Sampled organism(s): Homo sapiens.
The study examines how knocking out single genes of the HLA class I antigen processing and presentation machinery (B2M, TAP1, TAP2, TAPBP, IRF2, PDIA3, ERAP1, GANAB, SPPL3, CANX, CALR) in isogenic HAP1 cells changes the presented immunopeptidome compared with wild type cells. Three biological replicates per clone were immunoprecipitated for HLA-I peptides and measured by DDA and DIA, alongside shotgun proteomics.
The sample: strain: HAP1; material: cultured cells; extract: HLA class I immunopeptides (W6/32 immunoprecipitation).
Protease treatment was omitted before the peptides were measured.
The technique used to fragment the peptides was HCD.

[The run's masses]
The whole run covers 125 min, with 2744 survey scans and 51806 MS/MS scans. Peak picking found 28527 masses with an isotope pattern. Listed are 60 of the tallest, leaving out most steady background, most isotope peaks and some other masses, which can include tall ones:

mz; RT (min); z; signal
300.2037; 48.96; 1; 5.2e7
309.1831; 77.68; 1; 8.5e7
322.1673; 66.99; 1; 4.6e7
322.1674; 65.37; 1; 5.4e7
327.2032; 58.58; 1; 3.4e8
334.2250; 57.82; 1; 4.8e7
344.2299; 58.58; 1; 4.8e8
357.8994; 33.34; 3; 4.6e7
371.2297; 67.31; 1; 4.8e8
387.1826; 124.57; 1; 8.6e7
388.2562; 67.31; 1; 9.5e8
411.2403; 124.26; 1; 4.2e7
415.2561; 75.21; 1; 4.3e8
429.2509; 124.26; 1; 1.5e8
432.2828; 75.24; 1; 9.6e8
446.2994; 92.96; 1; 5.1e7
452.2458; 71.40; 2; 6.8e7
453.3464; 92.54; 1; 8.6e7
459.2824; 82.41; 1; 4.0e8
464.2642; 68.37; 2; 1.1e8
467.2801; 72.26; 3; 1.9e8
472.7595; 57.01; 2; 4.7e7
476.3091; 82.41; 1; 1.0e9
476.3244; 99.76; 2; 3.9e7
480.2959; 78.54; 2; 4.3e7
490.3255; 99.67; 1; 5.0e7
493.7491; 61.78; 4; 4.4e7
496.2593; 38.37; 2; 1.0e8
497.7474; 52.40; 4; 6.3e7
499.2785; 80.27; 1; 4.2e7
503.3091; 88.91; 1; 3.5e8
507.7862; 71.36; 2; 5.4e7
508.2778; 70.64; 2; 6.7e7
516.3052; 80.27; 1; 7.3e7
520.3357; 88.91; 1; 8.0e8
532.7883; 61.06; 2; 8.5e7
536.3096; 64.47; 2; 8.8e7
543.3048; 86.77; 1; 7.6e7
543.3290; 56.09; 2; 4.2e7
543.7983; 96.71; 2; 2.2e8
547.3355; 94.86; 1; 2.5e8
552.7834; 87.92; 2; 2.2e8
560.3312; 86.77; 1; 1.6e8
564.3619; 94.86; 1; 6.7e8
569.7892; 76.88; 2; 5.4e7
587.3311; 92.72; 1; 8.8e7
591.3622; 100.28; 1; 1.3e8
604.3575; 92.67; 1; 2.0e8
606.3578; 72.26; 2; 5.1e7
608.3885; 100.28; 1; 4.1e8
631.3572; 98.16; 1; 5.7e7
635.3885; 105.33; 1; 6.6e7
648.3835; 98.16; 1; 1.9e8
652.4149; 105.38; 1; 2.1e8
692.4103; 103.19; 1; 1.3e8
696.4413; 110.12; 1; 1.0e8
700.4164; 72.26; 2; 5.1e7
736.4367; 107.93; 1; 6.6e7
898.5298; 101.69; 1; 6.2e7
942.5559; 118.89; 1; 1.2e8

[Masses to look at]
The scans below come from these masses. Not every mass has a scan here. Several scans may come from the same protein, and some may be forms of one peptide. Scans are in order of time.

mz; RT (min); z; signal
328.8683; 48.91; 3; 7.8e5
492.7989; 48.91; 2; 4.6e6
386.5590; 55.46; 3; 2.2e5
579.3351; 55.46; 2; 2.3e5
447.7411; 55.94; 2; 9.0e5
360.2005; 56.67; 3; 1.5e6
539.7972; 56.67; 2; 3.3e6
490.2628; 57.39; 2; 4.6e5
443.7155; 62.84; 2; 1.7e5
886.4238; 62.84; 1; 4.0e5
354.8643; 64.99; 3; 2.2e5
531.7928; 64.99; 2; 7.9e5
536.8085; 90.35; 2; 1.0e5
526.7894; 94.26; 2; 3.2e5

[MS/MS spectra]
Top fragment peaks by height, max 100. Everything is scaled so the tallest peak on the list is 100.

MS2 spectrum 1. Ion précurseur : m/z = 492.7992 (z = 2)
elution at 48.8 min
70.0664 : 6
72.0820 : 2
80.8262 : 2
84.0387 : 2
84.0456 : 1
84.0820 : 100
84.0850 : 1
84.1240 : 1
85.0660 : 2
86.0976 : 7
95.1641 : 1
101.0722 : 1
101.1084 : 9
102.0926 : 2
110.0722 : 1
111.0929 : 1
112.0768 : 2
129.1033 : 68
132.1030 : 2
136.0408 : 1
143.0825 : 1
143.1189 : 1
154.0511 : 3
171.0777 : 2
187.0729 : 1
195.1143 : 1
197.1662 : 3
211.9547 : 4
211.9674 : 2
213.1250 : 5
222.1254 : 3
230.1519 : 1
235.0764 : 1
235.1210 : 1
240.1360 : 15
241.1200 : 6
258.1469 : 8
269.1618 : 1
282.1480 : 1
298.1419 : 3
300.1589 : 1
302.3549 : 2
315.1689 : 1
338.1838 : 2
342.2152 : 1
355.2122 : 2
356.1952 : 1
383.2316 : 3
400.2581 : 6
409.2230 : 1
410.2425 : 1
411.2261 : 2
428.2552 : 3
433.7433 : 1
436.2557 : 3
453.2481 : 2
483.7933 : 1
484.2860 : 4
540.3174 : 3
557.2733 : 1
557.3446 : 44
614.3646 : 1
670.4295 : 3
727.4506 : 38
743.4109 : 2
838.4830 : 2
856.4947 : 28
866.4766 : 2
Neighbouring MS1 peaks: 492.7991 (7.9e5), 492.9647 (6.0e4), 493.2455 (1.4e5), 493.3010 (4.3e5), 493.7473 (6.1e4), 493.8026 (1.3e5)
Likeliest peptide: KEGLPTRAL (99%)
Source protein: Centromere protein F (CENPF, P49454)
Annotation:
m/z 70.0664: imm(P)
m/z 84.0456: imm(E-H2O)
m/z 84.0820: imm(K-NH3)
m/z 86.0976: imm(L/I)
m/z 101.1084: a1
m/z 132.1030: y1
m/z 187.0729: internal EG
m/z 230.1519: a2
m/z 240.1360: b2-H2O
m/z 241.1200: b2-NH3
m/z 258.1469: b2
m/z 282.1480: internal EGL-H2O
m/z 298.1419: b3-NH3
m/z 300.1589: internal EGL
m/z 315.1689: b3
m/z 342.2152: y3-NH3
m/z 355.2122: internal PTR
m/z 400.2581: a4
m/z 410.2425: b4-H2O
m/z 411.2261: b4-NH3
m/z 428.2552: b4
m/z 483.7933: prec-H2O^2
m/z 484.2860: prec-NH3^2
m/z 540.3174: y5-NH3
m/z 557.3446: y5
m/z 670.4295: y6
m/z 727.4506: y7
m/z 838.4830: y8-H2O
m/z 856.4947: y8

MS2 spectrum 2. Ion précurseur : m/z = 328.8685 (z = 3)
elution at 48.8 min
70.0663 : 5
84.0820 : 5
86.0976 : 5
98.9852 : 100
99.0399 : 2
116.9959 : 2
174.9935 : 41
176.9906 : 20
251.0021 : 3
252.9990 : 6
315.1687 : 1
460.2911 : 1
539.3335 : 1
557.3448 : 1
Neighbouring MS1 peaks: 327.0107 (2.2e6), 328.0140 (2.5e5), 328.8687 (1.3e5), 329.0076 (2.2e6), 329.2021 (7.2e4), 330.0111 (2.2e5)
Likeliest peptide: KEGLPTRAL (90%)
Source protein: Centromere protein F (CENPF, P49454)
Annotation:
m/z 70.0663: imm(P)
m/z 84.0820: imm(K-NH3)
m/z 86.0976: imm(L/I)
m/z 315.1687: b3
m/z 460.2911: y4
m/z 539.3335: y5-H2O
m/z 557.3448: y5

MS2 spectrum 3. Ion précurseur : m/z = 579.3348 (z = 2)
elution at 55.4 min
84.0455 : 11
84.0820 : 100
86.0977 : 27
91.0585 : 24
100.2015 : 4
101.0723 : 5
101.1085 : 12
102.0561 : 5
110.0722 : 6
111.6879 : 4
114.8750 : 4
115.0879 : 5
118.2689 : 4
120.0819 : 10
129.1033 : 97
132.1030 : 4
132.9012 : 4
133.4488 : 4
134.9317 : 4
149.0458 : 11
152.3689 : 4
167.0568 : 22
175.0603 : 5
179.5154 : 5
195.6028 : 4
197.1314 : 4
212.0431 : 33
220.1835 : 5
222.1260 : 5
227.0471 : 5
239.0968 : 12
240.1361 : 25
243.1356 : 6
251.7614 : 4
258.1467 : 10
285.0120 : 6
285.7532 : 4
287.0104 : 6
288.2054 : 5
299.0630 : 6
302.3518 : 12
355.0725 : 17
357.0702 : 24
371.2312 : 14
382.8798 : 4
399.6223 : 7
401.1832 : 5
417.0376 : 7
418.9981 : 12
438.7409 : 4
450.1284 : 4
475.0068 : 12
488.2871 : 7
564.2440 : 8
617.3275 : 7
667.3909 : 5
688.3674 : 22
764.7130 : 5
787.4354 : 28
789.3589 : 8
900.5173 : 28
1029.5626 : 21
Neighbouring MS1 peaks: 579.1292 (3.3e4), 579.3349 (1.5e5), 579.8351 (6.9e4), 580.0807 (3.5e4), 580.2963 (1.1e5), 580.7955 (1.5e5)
Likeliest peptide: KEIVAEAERL (99%)
Source protein: Eukaryotic translation initiation factor 5 (EIF5, P55010)
Annotation:
m/z 84.0455: imm(E-H2O)
m/z 84.0820: imm(K-NH3)
m/z 86.0977: imm(L/I)
m/z 101.1085: a1
m/z 102.0561: imm(E)
m/z 132.1030: y1
m/z 240.1361: b2-H2O
m/z 258.1467: b2
m/z 288.2054: y2
m/z 371.2312: b3
m/z 488.2871: y4
m/z 617.3275: y5
m/z 688.3674: y6
m/z 787.4354: y7
m/z 900.5173: y8
m/z 1029.5626: y9

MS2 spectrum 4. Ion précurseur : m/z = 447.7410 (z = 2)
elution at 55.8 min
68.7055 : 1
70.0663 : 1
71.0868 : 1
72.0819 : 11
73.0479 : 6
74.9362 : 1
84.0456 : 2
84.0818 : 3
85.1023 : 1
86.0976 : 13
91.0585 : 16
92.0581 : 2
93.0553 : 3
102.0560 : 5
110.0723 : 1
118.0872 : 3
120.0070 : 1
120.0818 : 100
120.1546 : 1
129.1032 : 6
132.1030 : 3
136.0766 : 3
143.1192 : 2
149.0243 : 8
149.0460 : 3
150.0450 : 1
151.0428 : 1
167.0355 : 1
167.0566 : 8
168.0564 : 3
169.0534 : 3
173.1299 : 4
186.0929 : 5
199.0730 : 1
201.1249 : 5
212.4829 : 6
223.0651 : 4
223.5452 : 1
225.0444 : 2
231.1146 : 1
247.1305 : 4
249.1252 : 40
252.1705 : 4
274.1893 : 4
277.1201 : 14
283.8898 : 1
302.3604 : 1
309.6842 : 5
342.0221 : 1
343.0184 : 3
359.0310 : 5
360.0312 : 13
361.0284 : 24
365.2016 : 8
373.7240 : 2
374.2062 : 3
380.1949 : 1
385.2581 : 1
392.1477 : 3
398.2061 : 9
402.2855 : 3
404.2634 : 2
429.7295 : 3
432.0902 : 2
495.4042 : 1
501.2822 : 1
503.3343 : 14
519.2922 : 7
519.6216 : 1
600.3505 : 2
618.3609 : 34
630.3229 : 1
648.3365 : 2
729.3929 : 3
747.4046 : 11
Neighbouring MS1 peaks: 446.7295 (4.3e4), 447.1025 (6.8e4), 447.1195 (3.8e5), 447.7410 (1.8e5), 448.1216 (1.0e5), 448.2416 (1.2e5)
Likeliest peptide: no confident match

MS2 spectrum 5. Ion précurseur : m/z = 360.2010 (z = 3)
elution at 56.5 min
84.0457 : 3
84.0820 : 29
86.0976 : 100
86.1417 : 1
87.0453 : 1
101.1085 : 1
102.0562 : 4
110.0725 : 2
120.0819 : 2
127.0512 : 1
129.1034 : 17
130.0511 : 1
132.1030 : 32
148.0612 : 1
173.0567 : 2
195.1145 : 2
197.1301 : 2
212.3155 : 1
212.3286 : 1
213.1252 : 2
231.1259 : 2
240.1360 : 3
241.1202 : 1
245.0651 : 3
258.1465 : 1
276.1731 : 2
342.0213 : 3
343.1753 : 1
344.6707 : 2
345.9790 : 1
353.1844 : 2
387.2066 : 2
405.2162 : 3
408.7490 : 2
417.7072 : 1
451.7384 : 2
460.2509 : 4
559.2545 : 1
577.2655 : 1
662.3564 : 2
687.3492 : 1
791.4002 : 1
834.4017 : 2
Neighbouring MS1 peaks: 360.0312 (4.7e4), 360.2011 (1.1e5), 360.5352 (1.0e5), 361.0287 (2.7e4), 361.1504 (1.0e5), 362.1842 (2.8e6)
Likeliest peptide: KEFKGDEIL (99%)
Source protein: RING-type E3 ubiquitin-protein ligase PPIL2 (PPIL2, Q13356)
Annotation:
m/z 84.0457: imm(E-H2O)
m/z 84.0820: imm(K-NH3)
m/z 86.0976: imm(L/I)
m/z 101.1085: a1
m/z 102.0562: imm(E)
m/z 120.0819: imm(F)
m/z 132.1030: y1
m/z 173.0567: internal GD
m/z 240.1360: b2-H2O
m/z 241.1202: b2-NH3
m/z 258.1465: b2
m/z 276.1731: internal FK
m/z 344.6707: b6-NH3^2
m/z 353.1844: b6^2
m/z 387.2066: b3-H2O
m/z 405.2162: b3
m/z 417.7072: b7^2
m/z 687.3492: b6-H2O
m/z 834.4017: b7

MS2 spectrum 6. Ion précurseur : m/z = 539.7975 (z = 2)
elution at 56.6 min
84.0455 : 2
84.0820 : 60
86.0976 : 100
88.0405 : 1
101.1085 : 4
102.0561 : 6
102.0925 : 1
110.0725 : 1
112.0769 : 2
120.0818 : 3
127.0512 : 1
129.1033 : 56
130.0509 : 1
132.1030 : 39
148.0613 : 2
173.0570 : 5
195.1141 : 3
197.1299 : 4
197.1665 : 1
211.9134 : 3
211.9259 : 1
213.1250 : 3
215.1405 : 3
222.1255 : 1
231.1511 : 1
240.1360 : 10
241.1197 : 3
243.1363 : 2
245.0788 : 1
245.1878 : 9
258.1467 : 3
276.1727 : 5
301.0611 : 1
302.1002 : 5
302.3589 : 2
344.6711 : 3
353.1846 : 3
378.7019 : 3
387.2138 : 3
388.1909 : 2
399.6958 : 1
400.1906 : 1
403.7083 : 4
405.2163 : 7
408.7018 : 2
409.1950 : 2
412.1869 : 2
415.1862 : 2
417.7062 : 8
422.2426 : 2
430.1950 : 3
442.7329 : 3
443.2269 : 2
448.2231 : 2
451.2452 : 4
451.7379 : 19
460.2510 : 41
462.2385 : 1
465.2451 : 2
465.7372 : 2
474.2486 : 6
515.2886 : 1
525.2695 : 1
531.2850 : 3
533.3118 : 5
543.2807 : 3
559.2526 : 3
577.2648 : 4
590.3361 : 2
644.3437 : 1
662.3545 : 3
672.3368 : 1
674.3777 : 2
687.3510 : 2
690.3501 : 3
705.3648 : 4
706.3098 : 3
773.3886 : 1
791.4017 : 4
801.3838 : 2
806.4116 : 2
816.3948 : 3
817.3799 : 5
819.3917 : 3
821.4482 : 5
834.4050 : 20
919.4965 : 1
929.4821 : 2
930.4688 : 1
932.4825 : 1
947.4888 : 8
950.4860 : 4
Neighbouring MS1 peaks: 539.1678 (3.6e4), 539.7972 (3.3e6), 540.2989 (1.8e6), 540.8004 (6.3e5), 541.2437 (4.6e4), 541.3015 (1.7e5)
Same neutral mass as scan 5, in a different charge state and at about the same time. Recurring here: scan 5's b2, b3, b6^2, b7, b7^2 and y1.
Likeliest peptide: KEFKGDEIL (99%)
Source protein: RING-type E3 ubiquitin-protein ligase PPIL2 (PPIL2, Q13356)
Annotation:
m/z 84.0455: imm(E-H2O)
m/z 84.0820: imm(K-NH3)
m/z 86.0976: imm(L/I)
m/z 88.0405: imm(D)
m/z 101.1085: a1
m/z 102.0561: imm(E)
m/z 120.0818: imm(F)
m/z 132.1030: y1
m/z 173.0570: internal GD
m/z 215.1405: internal EI-CO
m/z 240.1360: b2-H2O
m/z 241.1197: b2-NH3
m/z 243.1363: internal EI
m/z 245.0788: internal DE
m/z 245.1878: y2
m/z 258.1467: b2
m/z 276.1727: internal FK
m/z 302.1002: internal GDE
m/z 344.6711: b6-NH3^2
m/z 353.1846: b6^2
m/z 388.1909: b3-NH3
m/z 405.2163: b3
m/z 408.7018: b7-H2O^2
m/z 409.1950: b7-NH3^2
m/z 415.1862: internal GDEI
m/z 417.7062: b7^2
m/z 430.1950: internal KGDE
m/z 448.2231: internal FKGD
m/z 462.2385: internal EFKG
m/z 465.2451: b8-H2O^2
m/z 465.7372: b8-NH3^2
m/z 474.2486: b8^2
m/z 531.2850: prec-NH3^2
m/z 533.3118: b4
m/z 590.3361: b5
m/z 674.3777: y6
m/z 687.3510: b6-H2O
m/z 705.3648: b6
m/z 806.4116: a7
m/z 816.3948: b7-H2O
m/z 817.3799: b7-NH3
m/z 821.4482: y7
m/z 834.4050: b7
m/z 919.4965: a8
m/z 929.4821: b8-H2O
m/z 930.4688: b8-NH3
m/z 932.4825: y8-H2O
m/z 947.4888: b8
m/z 950.4860: y8

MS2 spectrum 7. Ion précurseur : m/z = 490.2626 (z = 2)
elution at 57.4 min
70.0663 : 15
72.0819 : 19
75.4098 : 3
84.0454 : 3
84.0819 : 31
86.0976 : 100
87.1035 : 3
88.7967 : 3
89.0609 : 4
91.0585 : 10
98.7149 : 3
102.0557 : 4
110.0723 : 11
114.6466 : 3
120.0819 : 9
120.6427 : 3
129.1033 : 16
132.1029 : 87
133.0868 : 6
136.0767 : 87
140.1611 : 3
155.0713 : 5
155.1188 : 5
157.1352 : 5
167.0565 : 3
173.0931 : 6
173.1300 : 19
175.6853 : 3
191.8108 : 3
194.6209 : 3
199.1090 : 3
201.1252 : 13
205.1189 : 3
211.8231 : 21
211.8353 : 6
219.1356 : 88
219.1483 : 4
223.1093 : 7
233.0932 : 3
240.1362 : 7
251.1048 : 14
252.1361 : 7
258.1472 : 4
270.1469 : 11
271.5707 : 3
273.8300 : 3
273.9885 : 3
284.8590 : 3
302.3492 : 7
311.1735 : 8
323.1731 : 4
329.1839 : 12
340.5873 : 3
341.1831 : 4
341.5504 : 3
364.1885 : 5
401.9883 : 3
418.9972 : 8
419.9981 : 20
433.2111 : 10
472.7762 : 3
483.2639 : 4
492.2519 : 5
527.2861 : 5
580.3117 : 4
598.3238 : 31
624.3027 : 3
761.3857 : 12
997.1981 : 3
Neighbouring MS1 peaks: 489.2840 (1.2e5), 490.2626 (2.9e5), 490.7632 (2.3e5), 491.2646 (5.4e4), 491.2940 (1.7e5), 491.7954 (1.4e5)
Likeliest peptide: KEAPTAYSL (99%)
Source protein: Amidophosphoribosyltransferase (PPAT, Q06203)
Annotation:
m/z 70.0663: imm(P)
m/z 84.0454: imm(E-H2O)
m/z 84.0819: imm(K-NH3)
m/z 86.0976: imm(L/I)
m/z 102.0557: imm(E)
m/z 132.1029: y1
m/z 136.0767: imm(Y)
m/z 173.0931: internal TA
m/z 199.1090: internal PT
m/z 201.1252: y2-H2O
m/z 219.1356: y2
m/z 223.1093: internal YS-CO
m/z 233.0932: internal YS-H2O
m/z 240.1362: b2-H2O
m/z 251.1048: internal YS
m/z 252.1361: internal APT-H2O
m/z 258.1472: b2
m/z 270.1469: internal APT
m/z 311.1735: b3-H2O
m/z 329.1839: b3
m/z 341.1831: internal APTA
m/z 364.1885: y3-H2O
m/z 433.2111: internal PTAY
m/z 527.2861: b5
m/z 580.3117: b6-H2O
m/z 598.3238: b6
m/z 761.3857: b7

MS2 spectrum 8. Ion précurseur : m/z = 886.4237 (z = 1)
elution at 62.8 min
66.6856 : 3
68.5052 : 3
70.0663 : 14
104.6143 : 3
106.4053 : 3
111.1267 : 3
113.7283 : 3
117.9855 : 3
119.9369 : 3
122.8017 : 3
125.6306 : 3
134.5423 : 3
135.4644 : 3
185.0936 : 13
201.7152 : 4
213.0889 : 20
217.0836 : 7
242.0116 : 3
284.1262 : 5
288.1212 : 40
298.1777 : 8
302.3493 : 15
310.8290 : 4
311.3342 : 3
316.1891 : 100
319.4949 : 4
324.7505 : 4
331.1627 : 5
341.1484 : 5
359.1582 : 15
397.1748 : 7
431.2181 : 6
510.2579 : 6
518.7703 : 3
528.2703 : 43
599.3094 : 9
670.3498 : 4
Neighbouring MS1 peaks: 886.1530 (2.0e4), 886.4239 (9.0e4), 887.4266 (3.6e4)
Likeliest peptide: SEAAPDPSL (99%)
Source protein: Pleckstrin homology domain-containing family G member 4B (PLEKHG4B, Q96PX9)
Annotation:
m/z 70.0663: imm(P)
m/z 185.0936: internal PS
m/z 213.0889: internal PD
m/z 217.0836: b2
m/z 284.1262: internal APD
m/z 288.1212: b3
m/z 298.1777: y3-H2O
m/z 316.1891: y3
m/z 331.1627: a4
m/z 341.1484: b4-H2O
m/z 359.1582: b4
m/z 397.1748: internal PDPS
m/z 431.2181: y4
m/z 510.2579: y5-H2O
m/z 528.2703: y5
m/z 599.3094: y6
m/z 670.3498: y7

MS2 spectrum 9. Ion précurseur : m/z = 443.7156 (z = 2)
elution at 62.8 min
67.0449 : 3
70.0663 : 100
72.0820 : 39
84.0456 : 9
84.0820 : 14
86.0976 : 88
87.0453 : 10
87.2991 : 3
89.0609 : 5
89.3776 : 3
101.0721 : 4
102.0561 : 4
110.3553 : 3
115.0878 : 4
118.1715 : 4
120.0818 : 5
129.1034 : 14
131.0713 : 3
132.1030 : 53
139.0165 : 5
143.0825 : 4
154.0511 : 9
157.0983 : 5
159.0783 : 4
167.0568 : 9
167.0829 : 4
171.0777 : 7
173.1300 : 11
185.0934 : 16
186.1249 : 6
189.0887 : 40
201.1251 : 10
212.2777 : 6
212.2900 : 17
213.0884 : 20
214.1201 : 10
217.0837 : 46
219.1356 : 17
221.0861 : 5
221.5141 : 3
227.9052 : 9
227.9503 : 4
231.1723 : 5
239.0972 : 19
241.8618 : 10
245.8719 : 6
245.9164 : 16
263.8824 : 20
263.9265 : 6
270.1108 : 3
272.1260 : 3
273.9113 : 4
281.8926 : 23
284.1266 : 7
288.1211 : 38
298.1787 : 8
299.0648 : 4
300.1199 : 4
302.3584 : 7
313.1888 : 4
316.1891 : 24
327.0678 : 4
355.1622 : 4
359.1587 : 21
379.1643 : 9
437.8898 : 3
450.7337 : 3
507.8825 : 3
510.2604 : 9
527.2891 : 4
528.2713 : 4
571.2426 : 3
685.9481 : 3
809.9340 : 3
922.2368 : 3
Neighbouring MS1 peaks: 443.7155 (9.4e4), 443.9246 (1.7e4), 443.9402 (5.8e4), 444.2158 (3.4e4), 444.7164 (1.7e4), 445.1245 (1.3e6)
Same neutral mass as scan 8, at another charge and at about the same time. Shared peaks include scan 8's b2, b3, b4, y3 and y5.
Likeliest peptide: SEAAPDPSL (99%)
Source protein: Pleckstrin homology domain-containing family G member 4B (PLEKHG4B, Q96PX9)
Annotation:
m/z 70.0663: imm(P)
m/z 84.0456: imm(E-H2O)
m/z 86.0976: imm(L/I)
m/z 102.0561: imm(E)
m/z 115.0878: internal AA-CO
m/z 132.1030: y1
m/z 143.0825: internal AA
m/z 157.0983: internal PS-CO
m/z 167.0829: internal PS-H2O
m/z 185.0934: internal PS
m/z 189.0887: a2
m/z 201.1251: y2-H2O
m/z 213.0884: internal PD
m/z 217.0837: b2
m/z 219.1356: y2
m/z 270.1108: b3-H2O
m/z 272.1260: internal EAA
m/z 284.1266: internal APD
m/z 288.1211: b3
m/z 298.1787: y3-H2O
m/z 300.1199: internal DPS
m/z 316.1891: y3
m/z 355.1622: internal AAPD
m/z 359.1587: b4
m/z 510.2604: y5-H2O
m/z 528.2713: y5
m/z 571.2426: b6

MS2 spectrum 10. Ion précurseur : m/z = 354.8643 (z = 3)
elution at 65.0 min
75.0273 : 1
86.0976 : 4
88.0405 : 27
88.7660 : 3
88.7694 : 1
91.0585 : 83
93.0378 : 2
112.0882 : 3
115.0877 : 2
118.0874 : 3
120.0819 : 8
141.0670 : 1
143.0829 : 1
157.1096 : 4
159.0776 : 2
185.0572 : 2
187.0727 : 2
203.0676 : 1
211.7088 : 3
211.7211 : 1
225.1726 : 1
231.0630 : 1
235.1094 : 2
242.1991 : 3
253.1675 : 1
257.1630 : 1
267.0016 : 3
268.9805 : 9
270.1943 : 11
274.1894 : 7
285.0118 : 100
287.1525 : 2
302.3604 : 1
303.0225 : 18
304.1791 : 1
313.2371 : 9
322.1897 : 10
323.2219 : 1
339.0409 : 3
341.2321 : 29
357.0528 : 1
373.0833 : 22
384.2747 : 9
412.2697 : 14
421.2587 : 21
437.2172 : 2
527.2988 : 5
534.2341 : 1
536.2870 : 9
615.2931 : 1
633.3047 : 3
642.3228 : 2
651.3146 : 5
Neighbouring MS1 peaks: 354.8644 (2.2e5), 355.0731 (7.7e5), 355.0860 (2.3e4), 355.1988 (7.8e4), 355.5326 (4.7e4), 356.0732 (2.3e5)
Likeliest peptide: RLAADDFRV (99%)
Source protein: Keratin, type I cytoskeletal 18 (KRT18, P05783) (or a close relative)
Annotation:
m/z 86.0976: imm(L/I)
m/z 88.0405: imm(D)
m/z 112.0882: imm(R-NH3)
m/z 118.0874: y1
m/z 120.0819: imm(F)
m/z 242.1991: a2
m/z 253.1675: b2-NH3
m/z 257.1630: y2-NH3
m/z 270.1943: b2
m/z 274.1894: y2
m/z 313.2371: a3
m/z 323.2219: b3-H2O
m/z 341.2321: b3
m/z 384.2747: a4
m/z 412.2697: b4
m/z 421.2587: y3
m/z 527.2988: b5
m/z 534.2341: internal DDFR
m/z 536.2870: y4
m/z 633.3047: y5-H2O
m/z 642.3228: b6
m/z 651.3146: y5

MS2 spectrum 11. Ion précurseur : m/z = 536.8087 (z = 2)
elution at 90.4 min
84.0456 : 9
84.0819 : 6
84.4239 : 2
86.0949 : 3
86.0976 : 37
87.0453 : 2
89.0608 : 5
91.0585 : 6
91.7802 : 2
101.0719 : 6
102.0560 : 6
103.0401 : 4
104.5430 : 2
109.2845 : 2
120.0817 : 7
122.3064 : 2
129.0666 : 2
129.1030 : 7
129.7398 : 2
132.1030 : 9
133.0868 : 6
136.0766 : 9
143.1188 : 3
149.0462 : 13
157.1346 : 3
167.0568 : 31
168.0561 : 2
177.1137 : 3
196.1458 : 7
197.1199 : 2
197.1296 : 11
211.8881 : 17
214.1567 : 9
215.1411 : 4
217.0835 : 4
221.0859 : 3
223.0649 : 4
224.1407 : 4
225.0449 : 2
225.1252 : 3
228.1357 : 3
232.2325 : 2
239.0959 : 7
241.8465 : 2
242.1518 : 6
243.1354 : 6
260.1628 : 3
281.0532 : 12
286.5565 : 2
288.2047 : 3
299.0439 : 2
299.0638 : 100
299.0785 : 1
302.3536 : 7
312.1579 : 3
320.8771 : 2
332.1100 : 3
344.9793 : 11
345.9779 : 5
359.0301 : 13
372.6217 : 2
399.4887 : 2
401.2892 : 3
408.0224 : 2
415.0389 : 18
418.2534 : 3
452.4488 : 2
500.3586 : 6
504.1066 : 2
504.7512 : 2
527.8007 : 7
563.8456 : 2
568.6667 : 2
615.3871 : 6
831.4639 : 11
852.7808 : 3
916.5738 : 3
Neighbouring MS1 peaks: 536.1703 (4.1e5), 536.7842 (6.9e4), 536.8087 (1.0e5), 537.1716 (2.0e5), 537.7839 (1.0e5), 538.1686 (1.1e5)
Likeliest peptide: QISEDVIRL (75%); or QLSEDVIRL (20%)
The sequence fits with Ile and with Leu.
Source protein: SLIT-ROBO Rho GTPase-activating protein 3 (SRGAP3, O43295) (or a close relative)
Annotation under the best match:
m/z 84.0456: imm(E-H2O)
m/z 86.0976: imm(L/I)
m/z 101.0719: a1
m/z 102.0560: imm(E)
m/z 132.1030: y1
m/z 214.1567: a2
m/z 224.1407: b2-H2O
m/z 225.1252: b2-NH3
m/z 242.1518: b2
m/z 288.2047: y2
m/z 312.1579: b3-NH3
m/z 332.1100: internal SED
m/z 401.2892: y3
m/z 500.3586: y4
m/z 527.8007: prec-H2O^2
m/z 615.3871: y5
m/z 831.4639: y7

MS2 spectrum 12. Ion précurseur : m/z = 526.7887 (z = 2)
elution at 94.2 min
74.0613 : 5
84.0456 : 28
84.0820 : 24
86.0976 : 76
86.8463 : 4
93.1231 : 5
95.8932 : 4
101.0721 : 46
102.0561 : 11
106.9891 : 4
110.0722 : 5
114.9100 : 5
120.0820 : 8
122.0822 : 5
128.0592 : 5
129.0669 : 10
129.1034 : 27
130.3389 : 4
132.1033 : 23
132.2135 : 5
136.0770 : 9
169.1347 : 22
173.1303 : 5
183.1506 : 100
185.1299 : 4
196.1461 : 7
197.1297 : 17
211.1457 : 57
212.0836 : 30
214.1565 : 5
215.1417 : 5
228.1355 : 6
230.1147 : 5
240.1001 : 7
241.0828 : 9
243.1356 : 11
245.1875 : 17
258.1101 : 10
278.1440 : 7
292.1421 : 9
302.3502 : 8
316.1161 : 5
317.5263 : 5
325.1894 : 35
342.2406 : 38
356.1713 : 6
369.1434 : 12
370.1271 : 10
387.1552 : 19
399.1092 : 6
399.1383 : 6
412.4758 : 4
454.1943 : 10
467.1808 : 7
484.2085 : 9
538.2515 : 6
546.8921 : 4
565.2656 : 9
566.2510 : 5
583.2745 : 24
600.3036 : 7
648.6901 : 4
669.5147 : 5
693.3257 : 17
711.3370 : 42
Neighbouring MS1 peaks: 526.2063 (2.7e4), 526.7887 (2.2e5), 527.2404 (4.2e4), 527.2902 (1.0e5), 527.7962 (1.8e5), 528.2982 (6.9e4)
Likeliest peptide: QEEPVQPLL (99%)
Source protein: Probable RNA polymerase II nuclear localization protein SLC7A6OS (SLC7A6OS, Q96CW6)
Annotation:
m/z 84.0456: imm(E-H2O)
m/z 86.0976: imm(L/I)
m/z 101.0721: a1
m/z 102.0561: imm(E)
m/z 132.1033: y1
m/z 169.1347: internal PV-CO
m/z 183.1506: internal PL-CO
m/z 197.1297: internal PV
m/z 211.1457: internal PL
m/z 228.1355: internal VQ
m/z 230.1147: a2
m/z 240.1001: b2-H2O
m/z 241.0828: b2-NH3
m/z 245.1875: y2
m/z 258.1101: b2
m/z 325.1894: internal PVQ
m/z 342.2406: y3
m/z 369.1434: b3-H2O
m/z 370.1271: b3-NH3
m/z 387.1552: b3
m/z 467.1808: b4-NH3
m/z 484.2085: b4
m/z 565.2656: b5-H2O
m/z 566.2510: b5-NH3
m/z 583.2745: b5
m/z 693.3257: b6-H2O
m/z 711.3370: b6

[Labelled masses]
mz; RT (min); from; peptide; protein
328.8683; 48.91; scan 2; KEGLPTRAL; CENPF
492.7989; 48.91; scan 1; KEGLPTRAL; CENPF
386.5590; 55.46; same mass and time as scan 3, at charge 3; KEIVAEAERL; EIF5
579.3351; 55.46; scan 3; KEIVAEAERL; EIF5
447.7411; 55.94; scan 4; unknown; -
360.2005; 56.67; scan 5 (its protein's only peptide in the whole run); KEFKGDEIL; PPIL2 (rests on one peptide)
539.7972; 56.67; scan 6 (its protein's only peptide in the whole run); KEFKGDEIL; PPIL2 (rests on one peptide)
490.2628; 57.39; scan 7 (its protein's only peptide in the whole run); KEAPTAYSL; PPAT (rests on one peptide)
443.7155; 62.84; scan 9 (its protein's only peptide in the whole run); SEAAPDPSL; PLEKHG4B (rests on one peptide)
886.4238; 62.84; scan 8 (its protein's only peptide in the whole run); SEAAPDPSL; PLEKHG4B (rests on one peptide)
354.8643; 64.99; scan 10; RLAADDFRV; KRT18 (or a close relative)
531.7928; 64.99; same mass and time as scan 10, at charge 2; RLAADDFRV; KRT18 (or a close relative)
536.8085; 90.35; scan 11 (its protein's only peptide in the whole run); QISEDVIRL (I or L uncertain); SRGAP3 (or a close relative) (rests on one peptide)
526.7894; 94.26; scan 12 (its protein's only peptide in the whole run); QEEPVQPLL; SLC7A6OS (rests on one peptide)